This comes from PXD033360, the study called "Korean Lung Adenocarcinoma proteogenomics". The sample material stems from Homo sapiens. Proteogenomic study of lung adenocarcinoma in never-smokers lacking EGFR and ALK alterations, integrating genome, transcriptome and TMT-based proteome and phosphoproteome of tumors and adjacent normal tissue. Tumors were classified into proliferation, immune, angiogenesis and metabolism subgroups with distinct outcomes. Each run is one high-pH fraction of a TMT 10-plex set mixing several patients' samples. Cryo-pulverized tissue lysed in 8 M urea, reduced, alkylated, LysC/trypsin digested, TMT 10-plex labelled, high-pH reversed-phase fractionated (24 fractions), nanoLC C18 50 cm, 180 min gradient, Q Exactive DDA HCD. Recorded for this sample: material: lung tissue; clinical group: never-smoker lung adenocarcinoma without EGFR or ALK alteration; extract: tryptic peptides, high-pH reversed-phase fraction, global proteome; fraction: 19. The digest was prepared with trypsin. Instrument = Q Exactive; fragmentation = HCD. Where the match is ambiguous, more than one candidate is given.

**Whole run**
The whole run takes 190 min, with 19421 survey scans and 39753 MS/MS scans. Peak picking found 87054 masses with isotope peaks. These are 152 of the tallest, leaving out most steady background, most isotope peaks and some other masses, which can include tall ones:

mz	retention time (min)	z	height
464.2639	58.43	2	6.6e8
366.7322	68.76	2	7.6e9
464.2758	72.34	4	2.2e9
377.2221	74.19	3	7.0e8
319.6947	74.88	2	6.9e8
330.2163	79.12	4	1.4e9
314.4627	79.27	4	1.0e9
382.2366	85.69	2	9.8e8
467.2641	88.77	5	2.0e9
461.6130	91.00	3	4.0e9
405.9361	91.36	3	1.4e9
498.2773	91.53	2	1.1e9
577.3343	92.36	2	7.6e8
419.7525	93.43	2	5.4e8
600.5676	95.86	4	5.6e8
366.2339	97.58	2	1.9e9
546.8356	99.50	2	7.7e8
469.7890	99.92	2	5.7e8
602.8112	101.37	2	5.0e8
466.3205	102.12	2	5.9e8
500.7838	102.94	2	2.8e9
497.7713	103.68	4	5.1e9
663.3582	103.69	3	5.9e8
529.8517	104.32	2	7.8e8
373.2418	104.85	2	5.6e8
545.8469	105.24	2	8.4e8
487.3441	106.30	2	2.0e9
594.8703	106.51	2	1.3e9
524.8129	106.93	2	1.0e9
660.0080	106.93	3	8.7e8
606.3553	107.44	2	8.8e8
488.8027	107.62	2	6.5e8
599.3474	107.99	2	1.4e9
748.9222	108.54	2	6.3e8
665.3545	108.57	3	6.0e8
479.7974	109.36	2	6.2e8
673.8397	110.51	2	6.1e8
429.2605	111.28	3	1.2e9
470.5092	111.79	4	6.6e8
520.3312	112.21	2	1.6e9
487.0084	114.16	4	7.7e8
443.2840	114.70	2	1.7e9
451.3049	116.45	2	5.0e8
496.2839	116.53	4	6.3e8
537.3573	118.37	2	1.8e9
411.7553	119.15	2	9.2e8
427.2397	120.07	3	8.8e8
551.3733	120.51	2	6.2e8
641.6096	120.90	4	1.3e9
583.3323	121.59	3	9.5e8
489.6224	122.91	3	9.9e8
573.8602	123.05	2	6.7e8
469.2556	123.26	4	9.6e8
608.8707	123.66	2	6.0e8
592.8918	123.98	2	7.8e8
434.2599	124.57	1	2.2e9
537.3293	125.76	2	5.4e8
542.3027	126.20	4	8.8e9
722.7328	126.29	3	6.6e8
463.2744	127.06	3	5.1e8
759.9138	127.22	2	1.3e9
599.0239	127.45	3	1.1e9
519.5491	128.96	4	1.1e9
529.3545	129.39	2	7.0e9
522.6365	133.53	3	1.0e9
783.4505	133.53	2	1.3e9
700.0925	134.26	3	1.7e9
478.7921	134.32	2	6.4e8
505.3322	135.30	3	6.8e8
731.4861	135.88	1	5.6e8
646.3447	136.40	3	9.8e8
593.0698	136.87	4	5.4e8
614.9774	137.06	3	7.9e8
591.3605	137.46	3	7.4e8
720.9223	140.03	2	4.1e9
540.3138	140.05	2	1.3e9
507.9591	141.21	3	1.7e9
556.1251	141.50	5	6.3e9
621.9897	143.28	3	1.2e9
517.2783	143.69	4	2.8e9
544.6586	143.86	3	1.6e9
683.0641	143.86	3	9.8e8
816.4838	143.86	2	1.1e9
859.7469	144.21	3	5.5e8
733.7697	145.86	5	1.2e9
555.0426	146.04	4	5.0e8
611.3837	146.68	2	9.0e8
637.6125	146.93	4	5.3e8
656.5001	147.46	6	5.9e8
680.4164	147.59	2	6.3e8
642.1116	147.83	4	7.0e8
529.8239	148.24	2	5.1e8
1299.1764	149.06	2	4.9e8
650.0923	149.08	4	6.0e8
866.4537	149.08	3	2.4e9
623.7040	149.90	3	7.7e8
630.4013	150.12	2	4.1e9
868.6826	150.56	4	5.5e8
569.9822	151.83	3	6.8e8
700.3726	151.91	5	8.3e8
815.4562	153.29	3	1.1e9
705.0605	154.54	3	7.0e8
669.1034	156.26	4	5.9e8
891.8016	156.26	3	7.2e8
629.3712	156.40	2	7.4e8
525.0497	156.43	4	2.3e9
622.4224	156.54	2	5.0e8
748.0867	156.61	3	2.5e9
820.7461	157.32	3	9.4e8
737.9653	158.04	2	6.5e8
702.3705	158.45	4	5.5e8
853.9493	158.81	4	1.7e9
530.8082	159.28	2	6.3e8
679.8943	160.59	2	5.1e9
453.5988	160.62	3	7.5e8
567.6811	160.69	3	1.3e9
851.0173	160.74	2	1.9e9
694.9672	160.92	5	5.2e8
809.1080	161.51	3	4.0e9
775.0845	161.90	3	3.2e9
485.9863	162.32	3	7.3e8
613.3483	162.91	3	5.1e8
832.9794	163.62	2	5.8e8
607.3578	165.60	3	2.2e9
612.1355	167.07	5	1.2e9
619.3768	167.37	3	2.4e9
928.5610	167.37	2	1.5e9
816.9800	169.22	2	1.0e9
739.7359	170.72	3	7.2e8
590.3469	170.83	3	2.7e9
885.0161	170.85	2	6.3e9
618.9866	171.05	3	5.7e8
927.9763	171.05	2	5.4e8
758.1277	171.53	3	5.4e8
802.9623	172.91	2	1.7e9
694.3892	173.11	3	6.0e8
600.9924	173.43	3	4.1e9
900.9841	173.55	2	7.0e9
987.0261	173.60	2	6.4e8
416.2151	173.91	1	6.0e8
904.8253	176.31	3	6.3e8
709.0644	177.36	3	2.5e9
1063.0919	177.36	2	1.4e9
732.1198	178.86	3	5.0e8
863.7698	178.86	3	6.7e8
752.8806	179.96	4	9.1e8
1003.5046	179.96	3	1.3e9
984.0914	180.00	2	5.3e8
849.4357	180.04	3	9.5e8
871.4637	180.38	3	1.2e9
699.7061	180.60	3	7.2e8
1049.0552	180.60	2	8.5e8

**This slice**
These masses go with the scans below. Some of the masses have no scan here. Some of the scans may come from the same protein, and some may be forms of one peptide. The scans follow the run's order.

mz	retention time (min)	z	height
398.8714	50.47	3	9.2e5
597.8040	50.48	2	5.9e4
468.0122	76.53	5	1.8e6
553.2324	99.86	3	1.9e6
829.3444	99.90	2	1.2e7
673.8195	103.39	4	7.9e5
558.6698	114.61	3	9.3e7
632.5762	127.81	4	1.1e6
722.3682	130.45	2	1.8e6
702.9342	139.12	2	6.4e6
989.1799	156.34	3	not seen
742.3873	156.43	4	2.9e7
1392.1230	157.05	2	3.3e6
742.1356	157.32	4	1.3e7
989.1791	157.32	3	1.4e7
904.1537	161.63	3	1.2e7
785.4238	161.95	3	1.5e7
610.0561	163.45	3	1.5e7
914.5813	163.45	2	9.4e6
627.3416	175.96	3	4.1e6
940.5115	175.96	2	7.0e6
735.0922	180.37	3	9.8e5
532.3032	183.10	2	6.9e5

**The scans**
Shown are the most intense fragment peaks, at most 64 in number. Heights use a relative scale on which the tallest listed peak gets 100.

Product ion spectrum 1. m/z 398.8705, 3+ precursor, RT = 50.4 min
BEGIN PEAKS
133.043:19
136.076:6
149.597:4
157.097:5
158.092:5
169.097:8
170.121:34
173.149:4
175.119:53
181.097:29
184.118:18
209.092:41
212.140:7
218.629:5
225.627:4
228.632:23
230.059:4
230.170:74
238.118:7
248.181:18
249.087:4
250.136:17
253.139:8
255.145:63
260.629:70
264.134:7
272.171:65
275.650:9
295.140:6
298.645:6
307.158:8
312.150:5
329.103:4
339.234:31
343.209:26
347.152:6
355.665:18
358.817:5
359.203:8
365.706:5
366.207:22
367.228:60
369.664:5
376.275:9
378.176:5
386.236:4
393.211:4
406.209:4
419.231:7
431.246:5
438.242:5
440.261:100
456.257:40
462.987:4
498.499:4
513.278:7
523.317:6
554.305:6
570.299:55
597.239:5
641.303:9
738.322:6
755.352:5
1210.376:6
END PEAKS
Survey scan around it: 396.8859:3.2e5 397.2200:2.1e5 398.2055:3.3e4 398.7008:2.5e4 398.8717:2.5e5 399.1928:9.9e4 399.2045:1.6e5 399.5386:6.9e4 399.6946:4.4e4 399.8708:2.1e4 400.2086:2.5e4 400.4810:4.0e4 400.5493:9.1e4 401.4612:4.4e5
Top hit: [TMT6plex]-HC[Carbamidomethyl]NNPAPR (prob. 99%)
Source protein: A disintegrin and metalloproteinase with thrombospondin motifs 5 (ADAMTS5, Q9UNA0)
Fragment assignments: 133.043 is imm. C(cam) | 158.092 is y1-NH3 | 169.097 is int(PA) | 175.119 is y1 | 184.118 is b1^2+ | 230.170 is intact tag | 255.145 is y2-NH3 | 264.134 is b2^2+ | 272.171 is y2 | 312.150 is b3-H2O^2+ | 339.234 is a1 | 343.209 is y3 | 367.228 is b1 | 369.664 is b4-NH3^2+ | 378.176 is b4^2+ | 440.261 is y4 | 554.305 is y5 | 641.303 is b3 | 738.322 is b4-NH3 | 755.352 is b4

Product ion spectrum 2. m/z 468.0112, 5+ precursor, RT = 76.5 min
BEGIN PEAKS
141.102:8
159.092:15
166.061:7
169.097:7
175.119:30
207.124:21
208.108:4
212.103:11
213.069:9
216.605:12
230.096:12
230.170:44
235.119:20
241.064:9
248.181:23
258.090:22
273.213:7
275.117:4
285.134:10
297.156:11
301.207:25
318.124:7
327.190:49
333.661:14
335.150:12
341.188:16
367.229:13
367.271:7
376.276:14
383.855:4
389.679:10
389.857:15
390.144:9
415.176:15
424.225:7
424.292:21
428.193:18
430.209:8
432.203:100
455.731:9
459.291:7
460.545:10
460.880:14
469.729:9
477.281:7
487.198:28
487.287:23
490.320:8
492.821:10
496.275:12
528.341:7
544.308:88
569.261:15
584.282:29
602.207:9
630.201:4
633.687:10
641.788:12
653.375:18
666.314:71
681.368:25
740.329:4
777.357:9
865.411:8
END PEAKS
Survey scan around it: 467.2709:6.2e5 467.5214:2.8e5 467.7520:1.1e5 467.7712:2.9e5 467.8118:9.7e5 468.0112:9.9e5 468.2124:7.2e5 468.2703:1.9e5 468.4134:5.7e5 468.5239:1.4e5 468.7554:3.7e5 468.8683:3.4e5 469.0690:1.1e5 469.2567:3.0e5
Top hit: [TMT6plex]-AWGHPC[Carbamidomethyl]EM[Oxidation]C[Carbamidomethyl]PAQPHPC[Carbamidomethyl]R (prob. 90%)
Source protein: Fibrillin-1 (FBN1, P35555)
Fragment assignments: 141.102 is int(PA-CO) | 159.092 is imm. W | 169.097 is int(PA) | 175.119 is y1 | 207.124 is int(HP-CO) | 216.605 is y3^2+ | 230.096 is int(PC[Carbamidomethyl]-CO) | 230.170 is intact tag | 235.119 is int(HP) | 258.090 is int(PC[Carbamidomethyl]) | 273.213 is a1 | 285.134 is y4^2+ | 297.156 is int(PAQ) | 301.207 is b1 | 318.124 is y2-NH3 | 333.661 is y5^2+ | 335.150 is y2 | 341.188 is b4^2+ | 415.176 is y3-NH3 | 432.203 is y3 | 459.291 is a2 | 469.729 is b6^2+ | 487.287 is b2 | 544.308 is b3 | 569.261 is y4 | 653.375 is a4 | 666.314 is y5 | 681.368 is b4 | 865.411 is y7

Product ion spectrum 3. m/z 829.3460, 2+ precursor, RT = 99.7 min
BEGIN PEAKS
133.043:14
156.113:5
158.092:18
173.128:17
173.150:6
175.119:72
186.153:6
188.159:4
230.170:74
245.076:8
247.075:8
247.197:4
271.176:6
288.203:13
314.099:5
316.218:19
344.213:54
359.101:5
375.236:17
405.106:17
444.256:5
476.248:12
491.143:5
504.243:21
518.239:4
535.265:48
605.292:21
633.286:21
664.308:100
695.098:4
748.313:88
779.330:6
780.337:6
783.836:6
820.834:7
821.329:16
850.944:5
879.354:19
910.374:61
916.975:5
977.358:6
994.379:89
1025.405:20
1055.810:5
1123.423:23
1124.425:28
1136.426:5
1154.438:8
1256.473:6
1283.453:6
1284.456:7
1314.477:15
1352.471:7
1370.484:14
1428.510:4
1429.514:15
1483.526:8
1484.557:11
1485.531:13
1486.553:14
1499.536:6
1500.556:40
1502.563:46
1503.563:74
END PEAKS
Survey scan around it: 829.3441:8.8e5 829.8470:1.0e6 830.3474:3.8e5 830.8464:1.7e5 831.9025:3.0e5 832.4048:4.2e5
Top hit: [TMT6plex]-NC[Carbamidomethyl]EDMDEC[Carbamidomethyl]SIR (prob. 99%)
Source protein: Fibrillin-1 (FBN1, P35555)
Fragment assignments: 133.043 is imm. C(cam) | 158.092 is y1-NH3 | 175.119 is y1 | 230.170 is intact tag | 245.076 is int(ED) | 247.075 is int(DM) | 271.176 is y2-NH3 | 288.203 is y2 | 316.218 is a1 | 344.213 is b1 | 375.236 is y3 | 405.106 is int(C[Carbamidomethyl]ED) | 476.248 is a2 | 491.143 is int(EDMD) | 504.243 is b2 | 518.239 is y4-NH3 | 535.265 is y4 | 605.292 is a3 | 633.286 is b3 | 664.308 is y5 | 748.313 is b4 | 779.330 is y6 | 820.834 is precursor-NH3^2+ | 879.354 is b5 | 910.374 is y7 | 977.358 is b6-NH3 | 994.379 is b6 | 1025.405 is y8 | 1123.423 is b7 | 1124.425 is b7 13C | 1136.426 is y9-H2O | 1154.438 is y9 | 1283.453 is b8 | 1284.456 is b8 13C | 1314.477 is y10 | 1352.471 is b9-H2O | 1370.484 is b9

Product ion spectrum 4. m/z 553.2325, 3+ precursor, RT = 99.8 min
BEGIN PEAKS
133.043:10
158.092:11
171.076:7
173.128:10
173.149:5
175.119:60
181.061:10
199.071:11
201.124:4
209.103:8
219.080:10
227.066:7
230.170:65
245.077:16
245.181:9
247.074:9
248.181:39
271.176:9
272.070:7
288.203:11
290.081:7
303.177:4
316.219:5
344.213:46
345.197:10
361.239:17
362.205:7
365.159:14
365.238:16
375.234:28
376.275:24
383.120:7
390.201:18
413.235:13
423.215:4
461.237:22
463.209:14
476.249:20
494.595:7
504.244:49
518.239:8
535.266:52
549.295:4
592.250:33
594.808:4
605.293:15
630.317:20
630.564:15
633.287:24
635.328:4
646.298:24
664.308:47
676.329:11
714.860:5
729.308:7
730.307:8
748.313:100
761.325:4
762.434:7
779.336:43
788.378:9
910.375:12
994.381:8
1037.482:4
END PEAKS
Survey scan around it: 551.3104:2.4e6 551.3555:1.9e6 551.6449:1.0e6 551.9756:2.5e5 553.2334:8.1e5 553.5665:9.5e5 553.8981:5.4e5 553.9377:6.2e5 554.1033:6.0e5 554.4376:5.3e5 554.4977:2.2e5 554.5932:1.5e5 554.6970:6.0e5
The same neutral mass as scan 3, in a different charge state and at about the same time. Shared peaks include scan 3's b6, y1, y2, y3, y4, y5, y6 and y7.
Top hit: [TMT6plex]-NC[Carbamidomethyl]EDMDEC[Carbamidomethyl]SIR (prob. 99%)
Source protein: Fibrillin-1 (FBN1, P35555)
Fragment assignments: 133.043 is imm. C(cam) | 158.092 is y1-NH3 | 173.128 is int(SI-CO) | 175.119 is y1 | 201.124 is int(SI) | 219.080 is int(DM-CO) | 227.066 is int(ED-H2O) | 230.170 is intact tag | 245.077 is int(ED) | 247.074 is int(DM) | 271.176 is y2-NH3 | 272.070 is int(C[Carbamidomethyl]E-H2O) | 288.203 is y2 | 290.081 is int(C[Carbamidomethyl]E) | 316.219 is a1 | 344.213 is b1 | 375.234 is y3 | 476.249 is a2 | 504.244 is b2 | 518.239 is y4-NH3 | 535.266 is y4 | 605.293 is a3 | 633.287 is b3 | 646.298 is y5-H2O | 664.308 is y5 | 730.307 is b4-H2O | 748.313 is b4 | 761.325 is y6-H2O | 779.336 is y6 | 910.375 is y7 | 994.381 is b6

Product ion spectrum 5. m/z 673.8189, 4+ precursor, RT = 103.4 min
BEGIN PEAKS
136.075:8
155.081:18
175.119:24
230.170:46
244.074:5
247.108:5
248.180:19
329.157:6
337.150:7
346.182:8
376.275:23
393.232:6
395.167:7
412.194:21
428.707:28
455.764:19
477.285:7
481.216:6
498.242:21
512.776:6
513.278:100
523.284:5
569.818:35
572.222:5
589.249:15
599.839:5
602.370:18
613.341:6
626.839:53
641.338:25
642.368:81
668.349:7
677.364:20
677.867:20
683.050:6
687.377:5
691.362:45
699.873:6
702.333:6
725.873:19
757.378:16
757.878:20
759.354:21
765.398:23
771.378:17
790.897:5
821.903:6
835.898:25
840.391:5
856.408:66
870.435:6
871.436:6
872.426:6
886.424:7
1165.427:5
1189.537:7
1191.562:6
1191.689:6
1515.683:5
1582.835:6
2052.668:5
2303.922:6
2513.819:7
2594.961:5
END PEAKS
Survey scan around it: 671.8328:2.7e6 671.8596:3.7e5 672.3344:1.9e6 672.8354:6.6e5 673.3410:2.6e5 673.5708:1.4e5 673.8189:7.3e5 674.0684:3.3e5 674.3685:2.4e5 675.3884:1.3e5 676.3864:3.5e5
Top hit: [TMT6plex]-YC[Carbamidomethyl]K[TMT6plex]DINEC[Carbamidomethyl]ETP[Oxidation]GIC[Carbamidomethyl]MNGR with an M+1 precursor (prob. 50%); alternatively [TMT6plex]-YC[Carbamidomethyl]K[TMT6plex]DINEC[Carbamidomethyl]ETPGIC[Carbamidomethyl]M[Oxidation]NGR with an M+1 precursor (prob. 45%)
Source protein: Fibrillin-1 (FBN1, P35555)
Fragment assignments (best match): 136.075 is imm. Y | 175.119 is y1 | 230.170 is intact tag | 329.157 is y3-NH3 | 346.182 is y3 | 393.232 is b1 | 455.764 is b3^2+ | 513.278 is b4^2+ | 569.818 is b5^2+ | 626.839 is b6^2+ | 691.362 is b7^2+ | 771.378 is b8^2+ | 835.898 is b9^2+ | 886.424 is b10^2+

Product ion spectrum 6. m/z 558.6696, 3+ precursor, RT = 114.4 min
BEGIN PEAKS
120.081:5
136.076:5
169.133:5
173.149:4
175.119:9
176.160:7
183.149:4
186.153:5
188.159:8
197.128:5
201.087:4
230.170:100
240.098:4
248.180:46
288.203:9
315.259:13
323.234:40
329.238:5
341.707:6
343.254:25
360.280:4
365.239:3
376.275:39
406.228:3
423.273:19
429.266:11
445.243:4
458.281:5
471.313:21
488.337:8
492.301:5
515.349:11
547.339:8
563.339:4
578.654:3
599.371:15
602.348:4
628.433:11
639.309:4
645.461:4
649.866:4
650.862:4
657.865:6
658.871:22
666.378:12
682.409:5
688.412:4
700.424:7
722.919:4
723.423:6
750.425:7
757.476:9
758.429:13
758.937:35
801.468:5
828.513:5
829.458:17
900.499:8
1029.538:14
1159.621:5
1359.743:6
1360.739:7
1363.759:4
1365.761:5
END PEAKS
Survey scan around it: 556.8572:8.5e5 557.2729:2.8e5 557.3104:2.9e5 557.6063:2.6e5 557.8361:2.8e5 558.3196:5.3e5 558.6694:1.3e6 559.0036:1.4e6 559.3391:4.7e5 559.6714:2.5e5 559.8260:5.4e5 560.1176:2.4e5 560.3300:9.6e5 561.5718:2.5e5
Top hit: [TMT6plex]-LQQTEAELRK[TMT6plex] (prob. 99%)
Source protein: Valine--tRNA ligase (VARS1, P26640)
Fragment assignments: 201.087 is int(EA) | 230.170 is intact tag | 315.259 is a1 | 323.234 is y3^2+ | 343.254 is b1 | 376.275 is y1 | 423.273 is y5^2+ | 471.313 is b2 | 515.349 is y2-NH3 | 599.371 is b3 | 602.348 is y8^2+ | 628.433 is y3-NH3 | 645.461 is y3 | 649.866 is b9^2+ | 657.865 is y9-NH3^2+ | 666.378 is y9^2+ | 682.409 is b4-H2O | 700.424 is b4 | 757.476 is y4-NH3 | 801.468 is a5 | 828.513 is y5-NH3 | 829.458 is b5 | 900.499 is b6 | 1029.538 is b7

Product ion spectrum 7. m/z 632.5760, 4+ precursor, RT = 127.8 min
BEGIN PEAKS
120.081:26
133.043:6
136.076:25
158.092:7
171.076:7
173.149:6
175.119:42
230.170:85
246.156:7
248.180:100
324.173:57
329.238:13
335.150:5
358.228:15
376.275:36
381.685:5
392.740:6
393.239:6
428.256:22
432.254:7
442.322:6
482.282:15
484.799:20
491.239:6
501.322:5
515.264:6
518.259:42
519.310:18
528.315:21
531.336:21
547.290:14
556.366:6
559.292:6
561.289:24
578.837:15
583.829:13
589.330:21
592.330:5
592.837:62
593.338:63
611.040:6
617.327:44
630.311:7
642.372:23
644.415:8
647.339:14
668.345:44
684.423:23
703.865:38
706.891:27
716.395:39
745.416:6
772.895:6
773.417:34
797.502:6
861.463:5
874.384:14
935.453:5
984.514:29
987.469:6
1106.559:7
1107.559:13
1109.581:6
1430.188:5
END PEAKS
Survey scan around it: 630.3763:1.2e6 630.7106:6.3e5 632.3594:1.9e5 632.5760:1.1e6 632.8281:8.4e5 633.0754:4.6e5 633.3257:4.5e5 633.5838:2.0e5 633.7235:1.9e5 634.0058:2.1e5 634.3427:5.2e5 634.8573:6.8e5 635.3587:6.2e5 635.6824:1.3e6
Top hit: [TMT6plex]-QC[Carbamidomethyl]VVGPNHAAFLLEDGRVC[Carbamidomethyl]R (prob. 99%)
Source protein: E3 ubiquitin-protein ligase UBR5 (UBR5, O95071)
Fragment assignments: 120.081 is imm. F | 133.043 is imm. C(cam) | 158.092 is y1-NH3 | 175.119 is y1 | 230.170 is intact tag | 324.173 is y5^2+ | 335.150 is y2 | 358.228 is b1 | 381.685 is y6^2+ | 491.239 is int(PNHAA) | 515.264 is y13^3+ | 518.259 is b2 | 559.292 is y9^2+ | 561.289 is b8^2+ | 589.330 is a3 | 617.327 is b3 | 630.311 is y5-NH3 | 647.339 is y5 | 668.345 is y11^2+ | 703.865 is y12^2+ | 716.395 is b4 | 745.416 is a5 | 773.417 is b5 | 874.384 is y7-NH3 | 984.514 is b7 | 987.469 is y8-NH3

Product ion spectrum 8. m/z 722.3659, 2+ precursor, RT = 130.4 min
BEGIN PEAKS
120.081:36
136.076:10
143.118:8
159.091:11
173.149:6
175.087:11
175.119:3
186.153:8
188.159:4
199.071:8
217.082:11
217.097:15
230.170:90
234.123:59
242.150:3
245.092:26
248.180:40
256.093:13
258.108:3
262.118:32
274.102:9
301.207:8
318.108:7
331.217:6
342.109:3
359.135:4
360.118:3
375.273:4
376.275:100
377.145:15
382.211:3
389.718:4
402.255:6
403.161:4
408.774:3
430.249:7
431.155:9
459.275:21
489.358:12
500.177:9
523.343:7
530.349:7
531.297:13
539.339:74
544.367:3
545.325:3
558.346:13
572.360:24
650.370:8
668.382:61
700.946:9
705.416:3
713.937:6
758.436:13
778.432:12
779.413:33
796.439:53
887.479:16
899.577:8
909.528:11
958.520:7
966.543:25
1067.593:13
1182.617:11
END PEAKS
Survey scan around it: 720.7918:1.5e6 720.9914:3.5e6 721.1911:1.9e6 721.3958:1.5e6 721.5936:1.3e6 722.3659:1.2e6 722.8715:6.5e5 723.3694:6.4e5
Top hit: NFDTGLQEYK[TMT6plex] (prob. 99%)
Source protein: Occludin (OCLN, Q16625)
Fragment assignments: 120.081 is imm. F | 136.076 is imm. Y | 199.071 is int(DT-H2O) | 217.082 is int(DT) | 230.170 is intact tag | 234.123 is a2 | 242.150 is int(LQ) | 245.092 is b2-NH3 | 256.093 is int(DTG-H2O) | 258.108 is int(QE) | 262.118 is b2 | 274.102 is int(DTG) | 359.135 is b3-H2O | 360.118 is b3-NH3 | 376.275 is y1 | 377.145 is b3 | 539.339 is y2 | 650.370 is y3-H2O | 668.382 is y3 | 778.432 is y4-H2O | 779.413 is y4-NH3 | 796.439 is y4 | 909.528 is y5 | 966.543 is y6 | 1067.593 is y7 | 1182.617 is y8

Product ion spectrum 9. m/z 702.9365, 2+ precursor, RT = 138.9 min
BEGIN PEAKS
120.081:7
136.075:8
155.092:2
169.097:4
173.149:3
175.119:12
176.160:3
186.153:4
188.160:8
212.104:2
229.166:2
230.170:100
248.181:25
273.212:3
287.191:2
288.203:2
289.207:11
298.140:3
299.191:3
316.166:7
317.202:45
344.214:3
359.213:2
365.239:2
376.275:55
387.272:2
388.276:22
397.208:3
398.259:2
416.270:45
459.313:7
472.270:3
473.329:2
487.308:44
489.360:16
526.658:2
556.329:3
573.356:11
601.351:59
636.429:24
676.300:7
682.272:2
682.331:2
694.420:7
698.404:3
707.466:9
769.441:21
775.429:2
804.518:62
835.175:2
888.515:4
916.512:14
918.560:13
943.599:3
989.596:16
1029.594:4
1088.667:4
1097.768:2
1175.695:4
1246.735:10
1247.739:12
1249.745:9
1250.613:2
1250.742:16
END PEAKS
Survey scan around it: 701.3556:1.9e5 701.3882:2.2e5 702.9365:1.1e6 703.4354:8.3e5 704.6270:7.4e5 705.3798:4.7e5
Top hit: [TMT6plex]-SVANPAFLK[TMT6plex] (prob. 99%)
Source protein: Nuclear pore complex protein Nup88 (NUP88, Q99567)
Fragment assignments: 120.081 is imm. F | 169.097 is int(PA) | 212.104 is int(NP) | 230.170 is intact tag | 289.207 is a1 | 316.166 is int(PAF) | 317.202 is b1 | 376.275 is y1 | 388.276 is a2 | 398.259 is b2-H2O | 416.270 is b2 | 459.313 is a3 | 487.308 is b3 | 489.360 is y2 | 573.356 is a4 | 601.351 is b4 | 636.429 is y3 | 694.420 is precursor-NH3^2+ | 698.404 is b5 | 707.466 is y4 | 769.441 is b6 | 804.518 is y5 | 888.515 is a7 | 916.512 is b7 | 918.560 is y6 | 989.596 is y7 | 1029.594 is b8 | 1088.667 is y8

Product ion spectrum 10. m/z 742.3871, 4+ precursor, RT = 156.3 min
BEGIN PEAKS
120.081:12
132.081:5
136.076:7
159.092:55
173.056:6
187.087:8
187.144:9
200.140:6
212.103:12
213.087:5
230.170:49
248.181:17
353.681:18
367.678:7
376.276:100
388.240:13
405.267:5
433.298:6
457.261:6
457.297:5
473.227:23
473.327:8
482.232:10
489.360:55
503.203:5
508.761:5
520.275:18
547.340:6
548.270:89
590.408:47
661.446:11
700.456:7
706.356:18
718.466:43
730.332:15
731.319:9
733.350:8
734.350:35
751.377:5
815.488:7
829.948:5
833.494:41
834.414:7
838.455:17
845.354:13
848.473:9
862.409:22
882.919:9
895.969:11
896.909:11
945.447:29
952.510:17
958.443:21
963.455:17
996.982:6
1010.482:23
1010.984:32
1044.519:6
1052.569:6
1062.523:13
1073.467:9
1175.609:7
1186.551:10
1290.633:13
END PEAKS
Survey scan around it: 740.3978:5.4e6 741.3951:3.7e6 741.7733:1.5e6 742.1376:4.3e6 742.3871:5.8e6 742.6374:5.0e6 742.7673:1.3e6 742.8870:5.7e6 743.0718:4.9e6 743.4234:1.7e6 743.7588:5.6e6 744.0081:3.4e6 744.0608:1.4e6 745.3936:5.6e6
Top hit: [TMT6plex]-GTC[Carbamidomethyl]WQTVIDGRC[Carbamidomethyl]EININ[Deamidated]GATLK[TMT6plex] with an M+1 precursor (prob. 90%)
Source protein: Fibrillin-1 (FBN1, P35555)
Fragment assignments: 159.092 is imm. W | 173.056 is int(DG) | 230.170 is intact tag | 376.276 is y1 | 388.240 is b2 | 489.360 is y2 | 503.203 is int(GRC[Carbamidomethyl]E) | 520.275 is a3 | 548.270 is b3 | 590.408 is y3 | 661.446 is y4 | 700.456 is y5-H2O | 706.356 is a4 | 718.466 is y5 | 734.350 is b4 | 815.488 is y6-H2O | 829.948 is y13-NH3^2+ | 833.494 is y6 | 834.414 is a5 | 838.455 is y13^2+ | 862.409 is b5 | 895.969 is y14^2+ | 945.447 is b6-H2O | 952.510 is y15^2+ | 963.455 is b6 | 1010.482 is b15^2+ | 1010.984 is b15^2+ 13C | 1044.519 is b7-H2O | 1052.569 is y17^2+ | 1062.523 is b7 | 1175.609 is b8 | 1290.633 is b9

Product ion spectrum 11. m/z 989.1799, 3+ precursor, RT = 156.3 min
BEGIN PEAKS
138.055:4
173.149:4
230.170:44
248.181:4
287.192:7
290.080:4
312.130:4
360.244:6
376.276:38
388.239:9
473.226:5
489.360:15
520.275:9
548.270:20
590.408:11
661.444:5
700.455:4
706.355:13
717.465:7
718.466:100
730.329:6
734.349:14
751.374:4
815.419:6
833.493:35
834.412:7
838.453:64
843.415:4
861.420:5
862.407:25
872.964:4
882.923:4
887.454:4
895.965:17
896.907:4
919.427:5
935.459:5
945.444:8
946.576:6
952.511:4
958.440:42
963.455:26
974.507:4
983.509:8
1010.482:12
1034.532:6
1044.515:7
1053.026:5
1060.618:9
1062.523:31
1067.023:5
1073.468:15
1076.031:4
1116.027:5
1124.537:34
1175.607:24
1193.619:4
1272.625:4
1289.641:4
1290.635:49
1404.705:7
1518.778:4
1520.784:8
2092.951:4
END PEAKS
Top hit: [TMT6plex]-GTC[Carbamidomethyl]WQTVIDGRC[Carbamidomethyl]EININ[Deamidated]GATLK[TMT6plex] (prob. 99%)
Source protein: Fibrillin-1 (FBN1, P35555)
Fragment assignments: 230.170 is intact tag | 287.192 is b1 | 290.080 is int(C[Carbamidomethyl]E) | 360.244 is a2 | 376.276 is y1 | 388.239 is b2 | 489.360 is y2 | 520.275 is a3 | 548.270 is b3 | 590.408 is y3 | 661.444 is y4 | 700.455 is y5-H2O | 706.355 is a4 | 718.466 is y5 | 734.349 is b4 | 833.493 is y6 | 834.412 is a5 | 838.453 is y13^2+ | 862.407 is b5 | 887.454 is y14-NH3^2+ | 895.965 is y14^2+ | 935.459 is a6 | 945.444 is b6-H2O | 946.576 is y7 | 952.511 is y15^2+ | 963.455 is b6 | 983.509 is precursor-NH3^3+ | 1010.482 is b15^2+ | 1034.532 is a7 | 1044.515 is b7-H2O | 1060.618 is y8 | 1062.523 is b7 | 1067.023 is b16^2+ | 1116.027 is b17-NH3^2+ | 1124.537 is b17^2+ | 1175.607 is b8 | 1272.625 is b9-H2O | 1289.641 is y20^2+ | 1290.635 is b9

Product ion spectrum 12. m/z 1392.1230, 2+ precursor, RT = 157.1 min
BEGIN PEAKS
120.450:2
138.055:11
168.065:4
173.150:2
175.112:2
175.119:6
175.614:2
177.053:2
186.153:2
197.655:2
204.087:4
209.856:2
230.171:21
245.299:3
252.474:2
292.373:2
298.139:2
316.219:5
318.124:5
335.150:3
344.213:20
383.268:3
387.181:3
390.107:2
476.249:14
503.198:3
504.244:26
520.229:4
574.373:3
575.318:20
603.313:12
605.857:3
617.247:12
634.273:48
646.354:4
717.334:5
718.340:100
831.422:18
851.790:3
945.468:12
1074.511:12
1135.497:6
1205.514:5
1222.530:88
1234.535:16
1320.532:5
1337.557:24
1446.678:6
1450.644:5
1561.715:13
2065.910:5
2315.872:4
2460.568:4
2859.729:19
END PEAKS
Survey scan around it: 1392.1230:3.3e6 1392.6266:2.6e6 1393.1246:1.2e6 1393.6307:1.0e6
Top hit: [TMT6plex]-NC[Carbamidomethyl]VDINEC[Carbamidomethyl]VLN[Deamidated]SLLC[Carbamidomethyl]DNGQC[Carbamidomethyl]R (prob. 99%)
Source protein: Fibrillin-1 (FBN1, P35555)
Fragment assignments: 175.119 is y1 | 230.171 is intact tag | 316.219 is a1 | 318.124 is y2-NH3 | 335.150 is y2 | 344.213 is b1 | 390.107 is int(C[Carbamidomethyl]DN) | 476.249 is a2 | 503.198 is y4-NH3 | 504.244 is b2 | 520.229 is y4 | 575.318 is a3 | 603.313 is b3 | 617.247 is y5-NH3 | 634.273 is y5 | 718.340 is b4 | 831.422 is b5 | 945.468 is b6 | 1074.511 is b7 | 1135.497 is y9 | 1205.514 is y10-NH3 | 1222.530 is y10 | 1234.535 is b8 | 1320.532 is y11-NH3 | 1337.557 is y11 | 1446.678 is b10 | 1450.644 is y12 | 1561.715 is b11 | 2065.910 is y17

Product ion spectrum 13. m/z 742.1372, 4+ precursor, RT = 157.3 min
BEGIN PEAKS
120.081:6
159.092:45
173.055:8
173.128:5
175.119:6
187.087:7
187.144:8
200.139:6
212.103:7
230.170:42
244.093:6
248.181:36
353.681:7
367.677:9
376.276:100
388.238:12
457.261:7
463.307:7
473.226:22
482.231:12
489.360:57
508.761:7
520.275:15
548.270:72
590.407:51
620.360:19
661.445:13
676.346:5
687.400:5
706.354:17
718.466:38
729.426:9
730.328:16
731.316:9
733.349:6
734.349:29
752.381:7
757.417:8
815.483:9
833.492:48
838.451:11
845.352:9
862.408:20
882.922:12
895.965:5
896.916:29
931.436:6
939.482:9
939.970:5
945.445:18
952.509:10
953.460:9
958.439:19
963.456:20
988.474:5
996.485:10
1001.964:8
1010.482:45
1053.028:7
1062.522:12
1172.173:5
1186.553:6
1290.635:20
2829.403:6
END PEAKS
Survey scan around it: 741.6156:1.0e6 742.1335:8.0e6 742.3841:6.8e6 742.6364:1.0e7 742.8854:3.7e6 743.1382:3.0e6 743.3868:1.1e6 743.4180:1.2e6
Same neutral mass as scan 11, at another charge. Recurring here: that scan's y2, y3, y4, y5, y6, y13^2+, y14^2+ and y15^2+.
Top hit: [TMT6plex]-GTC[Carbamidomethyl]WQTVIDGRC[Carbamidomethyl]EININ[Deamidated]GATLK[TMT6plex] (prob. 99%)
Source protein: Fibrillin-1 (FBN1, P35555)
Fragment assignments: 159.092 is imm. W | 173.055 is int(DG) | 230.170 is intact tag | 244.093 is int(N[Deamidated]GA) | 376.276 is y1 | 388.238 is b2 | 489.360 is y2 | 520.275 is a3 | 548.270 is b3 | 590.407 is y3 | 661.445 is y4 | 706.354 is a4 | 718.466 is y5 | 734.349 is b4 | 752.381 is b11^2+ | 815.483 is y6-H2O | 833.492 is y6 | 838.451 is y13^2+ | 862.408 is b5 | 895.965 is y14^2+ | 896.916 is b13^2+ | 945.445 is b6-H2O | 952.509 is y15^2+ | 953.460 is b14^2+ | 963.456 is b6 | 1001.964 is b15-NH3^2+ | 1010.482 is b15^2+ | 1062.522 is b7 | 1290.635 is b9

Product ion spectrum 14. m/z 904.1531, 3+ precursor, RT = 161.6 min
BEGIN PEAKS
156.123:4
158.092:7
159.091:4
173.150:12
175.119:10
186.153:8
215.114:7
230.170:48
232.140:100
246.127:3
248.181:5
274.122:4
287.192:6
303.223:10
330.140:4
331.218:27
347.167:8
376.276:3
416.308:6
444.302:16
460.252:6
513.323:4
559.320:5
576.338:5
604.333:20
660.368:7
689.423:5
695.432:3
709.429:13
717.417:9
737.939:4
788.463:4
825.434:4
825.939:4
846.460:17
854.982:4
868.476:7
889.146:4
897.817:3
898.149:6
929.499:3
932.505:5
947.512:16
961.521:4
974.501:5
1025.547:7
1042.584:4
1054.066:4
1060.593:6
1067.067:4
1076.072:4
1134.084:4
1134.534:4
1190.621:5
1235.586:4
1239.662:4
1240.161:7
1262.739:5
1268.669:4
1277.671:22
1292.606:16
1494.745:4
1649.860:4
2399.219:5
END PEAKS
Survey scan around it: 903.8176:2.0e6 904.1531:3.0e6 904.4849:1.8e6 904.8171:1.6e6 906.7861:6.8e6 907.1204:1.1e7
Top hit: [TMT6plex]-TIC[Carbamidomethyl]IETIK[TMT6plex]GTC[Carbamidomethyl]WQTVIDGR with an M+1 precursor (prob. 99%)
Source protein: Fibrillin-1 (FBN1, P35555)
Fragment assignments: 158.092 is y1-NH3 | 159.091 is imm. W | 175.119 is y1 | 215.114 is y2-NH3 | 230.170 is intact tag | 232.140 is y2 | 246.127 is int(IC[Carbamidomethyl]-CO) | 274.122 is int(IC[Carbamidomethyl]) | 303.223 is a1 | 330.140 is y3-NH3 | 331.218 is b1 | 347.167 is y3 | 416.308 is a2 | 444.302 is b2 | 460.252 is y4 | 559.320 is y5 | 576.338 is a3 | 604.333 is b3 | 660.368 is y6 | 689.423 is a4 | 709.429 is b8^2+ | 717.417 is b4 | 737.939 is b9^2+ | 788.463 is b10^2+ | 825.434 is y12^2+ | 825.939 is y12^2+ 13C | 846.460 is b5 | 868.476 is b11^2+ | 897.817 is precursor-H2O^3+ | 898.149 is precursor-NH3^3+ | 929.499 is b6-H2O | 932.505 is y14^2+ | 947.512 is b6 | 961.521 is b12^2+ | 974.501 is y8 | 1025.547 is b13^2+ | 1042.584 is b7-H2O | 1060.593 is b7 | 1067.067 is b14-H2O^2+ | 1076.072 is b14^2+ | 1134.534 is y9 | 1235.586 is y10 | 1239.662 is b17^2+ | 1240.161 is b17^2+ 13C | 1292.606 is y11 | 1649.860 is y12

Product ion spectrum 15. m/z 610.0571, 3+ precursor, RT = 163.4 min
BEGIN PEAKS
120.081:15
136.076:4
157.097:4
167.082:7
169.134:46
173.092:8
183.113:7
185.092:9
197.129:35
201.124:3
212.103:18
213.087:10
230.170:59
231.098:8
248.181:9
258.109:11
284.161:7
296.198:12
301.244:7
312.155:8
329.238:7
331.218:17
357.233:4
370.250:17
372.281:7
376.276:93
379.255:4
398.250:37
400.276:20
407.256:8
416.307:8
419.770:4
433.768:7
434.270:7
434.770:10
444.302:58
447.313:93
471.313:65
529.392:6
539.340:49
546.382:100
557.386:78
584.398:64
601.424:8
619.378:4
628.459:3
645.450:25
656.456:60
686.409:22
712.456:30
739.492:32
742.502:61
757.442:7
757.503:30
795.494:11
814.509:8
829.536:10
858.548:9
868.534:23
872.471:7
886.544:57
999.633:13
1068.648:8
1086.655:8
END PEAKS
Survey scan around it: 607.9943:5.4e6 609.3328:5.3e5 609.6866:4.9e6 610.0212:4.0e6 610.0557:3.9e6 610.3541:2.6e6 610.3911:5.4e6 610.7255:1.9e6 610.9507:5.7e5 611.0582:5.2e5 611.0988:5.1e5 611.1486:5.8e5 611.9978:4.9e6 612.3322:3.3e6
Top hit: [TMT6plex]-TIIVTELSPVVAK[TMT6plex] (prob. 99%)
Source protein: Cell adhesion molecule CEACAM1 (CEACAM1, P13688)
Fragment assignments: 157.097 is int(SP-CO) | 167.082 is int(SP-H2O) | 169.134 is int(PV-CO) | 183.113 is int(VT-H2O) | 185.092 is int(SP) | 197.129 is int(PV) | 201.124 is int(VT) | 213.087 is int(TE-H2O) | 230.170 is intact tag | 231.098 is int(TE) | 284.161 is int(SPV) | 296.198 is int(PVV) | 331.218 is b1 | 376.276 is y1 | 416.307 is a2 | 444.302 is b2 | 447.313 is y2 | 529.392 is a3 | 546.382 is y3 | 557.386 is b3 | 628.459 is a4 | 645.450 is y4 | 656.456 is b4 | 739.492 is b5-H2O | 742.502 is y5 | 757.503 is b5 | 829.536 is y6 | 858.548 is a6 | 868.534 is b6-H2O | 886.544 is b6 | 999.633 is b7 | 1068.648 is b8-H2O | 1086.655 is b8

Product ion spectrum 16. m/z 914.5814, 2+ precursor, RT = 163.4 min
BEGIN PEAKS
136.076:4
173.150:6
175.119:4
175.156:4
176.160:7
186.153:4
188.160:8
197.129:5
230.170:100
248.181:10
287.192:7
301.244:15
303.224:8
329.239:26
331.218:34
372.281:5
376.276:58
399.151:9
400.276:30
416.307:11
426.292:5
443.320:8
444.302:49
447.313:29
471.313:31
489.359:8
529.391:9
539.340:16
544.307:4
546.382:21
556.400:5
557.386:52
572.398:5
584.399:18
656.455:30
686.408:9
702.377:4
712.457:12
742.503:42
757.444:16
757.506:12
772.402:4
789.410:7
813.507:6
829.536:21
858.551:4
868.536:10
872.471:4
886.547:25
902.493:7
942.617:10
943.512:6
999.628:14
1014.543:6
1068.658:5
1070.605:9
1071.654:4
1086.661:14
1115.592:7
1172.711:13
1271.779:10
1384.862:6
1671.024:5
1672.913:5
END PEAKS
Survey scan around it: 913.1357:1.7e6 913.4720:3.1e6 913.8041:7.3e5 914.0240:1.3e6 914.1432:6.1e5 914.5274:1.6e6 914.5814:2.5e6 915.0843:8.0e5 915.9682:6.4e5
The same neutral mass as scan 15, at another charge and at about the same time. Recurring here: that scan's b6, b7, b8, y1, y2, y3, y5 and y6.
Top hit: [TMT6plex]-TIIVTELSPVVAK[TMT6plex] (prob. 99%)
Source protein: Cell adhesion molecule CEACAM1 (CEACAM1, P13688)
Fragment assignments: 197.129 is int(PV) | 230.170 is intact tag | 303.224 is a1 | 331.218 is b1 | 376.276 is y1 | 416.307 is a2 | 426.292 is b2-H2O | 444.302 is b2 | 447.313 is y2 | 529.391 is a3 | 546.382 is y3 | 557.386 is b3 | 656.455 is b4 | 742.503 is y5 | 757.506 is b5 | 829.536 is y6 | 858.551 is a6 | 868.536 is b6-H2O | 886.547 is b6 | 942.617 is y7 | 999.628 is b7 | 1068.658 is b8-H2O | 1071.654 is y8 | 1086.661 is b8 | 1172.711 is y9 | 1271.779 is y10 | 1384.862 is y11

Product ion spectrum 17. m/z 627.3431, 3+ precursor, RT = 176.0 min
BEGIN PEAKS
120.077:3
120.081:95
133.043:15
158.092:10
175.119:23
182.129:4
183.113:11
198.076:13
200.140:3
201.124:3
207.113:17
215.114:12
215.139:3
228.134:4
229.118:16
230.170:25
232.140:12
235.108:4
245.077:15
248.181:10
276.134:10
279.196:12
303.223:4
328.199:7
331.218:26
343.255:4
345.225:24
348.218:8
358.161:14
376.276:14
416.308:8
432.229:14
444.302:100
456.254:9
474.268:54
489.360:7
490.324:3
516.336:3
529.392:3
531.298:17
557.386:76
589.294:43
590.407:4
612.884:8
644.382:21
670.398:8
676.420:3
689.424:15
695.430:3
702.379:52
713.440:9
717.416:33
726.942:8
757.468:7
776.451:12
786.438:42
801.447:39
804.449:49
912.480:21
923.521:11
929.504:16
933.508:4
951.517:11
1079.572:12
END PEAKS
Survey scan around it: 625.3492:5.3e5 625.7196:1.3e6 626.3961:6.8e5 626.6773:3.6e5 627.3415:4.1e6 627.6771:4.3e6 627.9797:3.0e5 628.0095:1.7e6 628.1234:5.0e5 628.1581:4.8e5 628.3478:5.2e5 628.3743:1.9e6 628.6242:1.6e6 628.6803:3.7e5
Top hit: [TMT6plex]-TLLC[Carbamidomethyl]SFQVLDELGR (prob. 99%)
Source protein: Cathepsin F (CTSF, Q9UBX1)
Fragment assignments: 120.081 is imm. F | 133.043 is imm. C(cam) | 158.092 is y1-NH3 | 175.119 is y1 | 200.140 is int(QV-CO) | 201.124 is int(LD-CO) | 207.113 is int(SF-CO) | 215.114 is y2-NH3 | 228.134 is int(QV) | 229.118 is int(LD) | 230.170 is intact tag | 232.140 is y2 | 235.108 is int(SF) | 245.077 is int(DE) | 276.134 is int(FQ) | 303.223 is a1 | 328.199 is y3-NH3 | 331.218 is b1 | 345.225 is y3 | 358.161 is int(LDE) | 416.308 is a2 | 444.302 is b2 | 456.254 is y4-H2O | 474.268 is y4 | 529.392 is a3 | 557.386 is b3 | 589.294 is y5 | 689.424 is a4 | 702.379 is y6 | 717.416 is b4 | 776.451 is a5 | 786.438 is b5-H2O | 801.447 is y7 | 804.449 is b5 | 912.480 is y8-NH3 | 923.521 is a6 | 929.504 is y8 | 933.508 is b6-H2O | 951.517 is b6 | 1079.572 is b7

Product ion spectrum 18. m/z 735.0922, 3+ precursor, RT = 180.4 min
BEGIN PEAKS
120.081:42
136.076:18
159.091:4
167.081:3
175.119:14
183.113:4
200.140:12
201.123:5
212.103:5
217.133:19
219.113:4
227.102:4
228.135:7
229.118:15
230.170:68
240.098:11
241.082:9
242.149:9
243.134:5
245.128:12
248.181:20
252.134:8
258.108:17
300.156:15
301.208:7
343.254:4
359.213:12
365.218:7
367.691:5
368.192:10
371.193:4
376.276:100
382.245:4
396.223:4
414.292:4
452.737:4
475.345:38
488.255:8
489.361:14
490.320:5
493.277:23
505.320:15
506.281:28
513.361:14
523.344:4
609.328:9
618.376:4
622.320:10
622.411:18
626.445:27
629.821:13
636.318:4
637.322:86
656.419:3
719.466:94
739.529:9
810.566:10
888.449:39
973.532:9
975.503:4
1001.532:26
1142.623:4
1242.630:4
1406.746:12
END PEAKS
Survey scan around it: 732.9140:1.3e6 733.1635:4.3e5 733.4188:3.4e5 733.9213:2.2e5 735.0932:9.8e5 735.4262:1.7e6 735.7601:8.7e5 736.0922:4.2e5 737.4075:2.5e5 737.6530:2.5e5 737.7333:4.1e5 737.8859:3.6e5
Top hit: [TMT6plex]-EFMPPGLQELIPFVK[TMT6plex] (prob. 99%)
Source protein: Serine--tRNA ligase, cytoplasmic (SARS1, P49591)
Fragment assignments: 120.081 is imm. F | 217.133 is int(PF-CO) | 230.170 is intact tag | 240.098 is int(QE-H2O) | 242.149 is int(LQ) | 243.134 is int(EL) | 245.128 is int(PF) | 252.134 is int(PPG) | 258.108 is int(QE) | 359.213 is b1 | 365.218 is int(PPGL) | 371.193 is int(LQE) | 376.276 is y1 | 396.223 is int(PGLQ) | 475.345 is y2 | 493.277 is int(PPGLQ) | 506.281 is b2 | 609.328 is a3 | 622.320 is int(PPGLQE) | 622.411 is y3 | 637.322 is b3 | 719.466 is y4 | 888.449 is b6 | 973.532 is a7 | 1001.532 is b7

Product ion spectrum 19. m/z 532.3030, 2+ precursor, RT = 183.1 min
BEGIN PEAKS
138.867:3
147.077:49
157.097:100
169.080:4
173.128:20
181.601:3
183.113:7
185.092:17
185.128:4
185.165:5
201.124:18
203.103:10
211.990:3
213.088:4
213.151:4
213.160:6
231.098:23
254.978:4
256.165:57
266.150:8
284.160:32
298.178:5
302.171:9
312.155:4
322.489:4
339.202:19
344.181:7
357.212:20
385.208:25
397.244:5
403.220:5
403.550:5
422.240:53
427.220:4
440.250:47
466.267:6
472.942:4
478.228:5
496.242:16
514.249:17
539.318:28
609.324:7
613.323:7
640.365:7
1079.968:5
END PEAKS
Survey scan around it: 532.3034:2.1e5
Top hit: unidentified

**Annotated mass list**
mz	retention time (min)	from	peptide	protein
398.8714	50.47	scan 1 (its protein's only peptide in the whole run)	[TMT6plex]-HC[Carbamidomethyl]NNPAPR	ADAMTS5 (rests on one peptide)
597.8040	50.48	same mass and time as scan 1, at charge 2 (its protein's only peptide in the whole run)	[TMT6plex]-HC[Carbamidomethyl]NNPAPR	ADAMTS5 (rests on one peptide)
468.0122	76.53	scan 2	[TMT6plex]-AWGHPC[Carbamidomethyl]EM[Oxidation]C[Carbamidomethyl]PAQPHPC[Carbamidomethyl]R	FBN1
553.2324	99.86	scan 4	[TMT6plex]-NC[Carbamidomethyl]EDMDEC[Carbamidomethyl]SIR	FBN1
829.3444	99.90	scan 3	[TMT6plex]-NC[Carbamidomethyl]EDMDEC[Carbamidomethyl]SIR	FBN1
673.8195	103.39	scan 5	[TMT6plex]-YC[Carbamidomethyl]K[TMT6plex]DINEC[Carbamidomethyl]ETP[Oxidation]GIC[Carbamidomethyl]MNGR with an M+1 precursor (site uncertain)	FBN1
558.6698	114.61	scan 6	[TMT6plex]-LQQTEAELRK[TMT6plex]	VARS1
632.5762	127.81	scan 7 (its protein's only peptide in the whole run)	[TMT6plex]-QC[Carbamidomethyl]VVGPNHAAFLLEDGRVC[Carbamidomethyl]R	UBR5 (rests on one peptide)
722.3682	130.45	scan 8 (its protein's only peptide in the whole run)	NFDTGLQEYK[TMT6plex]	OCLN (rests on one peptide)
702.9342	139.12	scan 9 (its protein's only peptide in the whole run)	[TMT6plex]-SVANPAFLK[TMT6plex]	NUP88 (rests on one peptide)
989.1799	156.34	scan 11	[TMT6plex]-GTC[Carbamidomethyl]WQTVIDGRC[Carbamidomethyl]EININ[Deamidated]GATLK[TMT6plex]	FBN1
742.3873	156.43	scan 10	[TMT6plex]-GTC[Carbamidomethyl]WQTVIDGRC[Carbamidomethyl]EININ[Deamidated]GATLK[TMT6plex] with an M+1 precursor	FBN1
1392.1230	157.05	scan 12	[TMT6plex]-NC[Carbamidomethyl]VDINEC[Carbamidomethyl]VLN[Deamidated]SLLC[Carbamidomethyl]DNGQC[Carbamidomethyl]R	FBN1
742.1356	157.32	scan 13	[TMT6plex]-GTC[Carbamidomethyl]WQTVIDGRC[Carbamidomethyl]EININ[Deamidated]GATLK[TMT6plex]	FBN1
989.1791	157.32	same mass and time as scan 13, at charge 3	[TMT6plex]-GTC[Carbamidomethyl]WQTVIDGRC[Carbamidomethyl]EININ[Deamidated]GATLK[TMT6plex]	FBN1
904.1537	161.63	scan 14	[TMT6plex]-TIC[Carbamidomethyl]IETIK[TMT6plex]GTC[Carbamidomethyl]WQTVIDGR with an M+1 precursor	FBN1
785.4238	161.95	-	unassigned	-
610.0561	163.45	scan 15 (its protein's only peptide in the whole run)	[TMT6plex]-TIIVTELSPVVAK[TMT6plex]	CEACAM1 (rests on one peptide)
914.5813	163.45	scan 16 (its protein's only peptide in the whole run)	[TMT6plex]-TIIVTELSPVVAK[TMT6plex]	CEACAM1 (rests on one peptide)
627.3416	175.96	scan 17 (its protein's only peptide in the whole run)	[TMT6plex]-TLLC[Carbamidomethyl]SFQVLDELGR	CTSF (rests on one peptide)
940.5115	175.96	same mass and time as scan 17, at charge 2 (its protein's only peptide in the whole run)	[TMT6plex]-TLLC[Carbamidomethyl]SFQVLDELGR	CTSF (rests on one peptide)
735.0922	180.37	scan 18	[TMT6plex]-EFMPPGLQELIPFVK[TMT6plex]	SARS1
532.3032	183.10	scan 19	unassigned	-

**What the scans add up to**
- Scans 2, 3, 4, 5, 10, 11, 12, 13 and 14: 6 peptides of Fibrillin-1 (FBN1, P35555). These scans cover residues 216-232, 569-579, 610-627, 762-782 and 843-872 of its 2871 residues.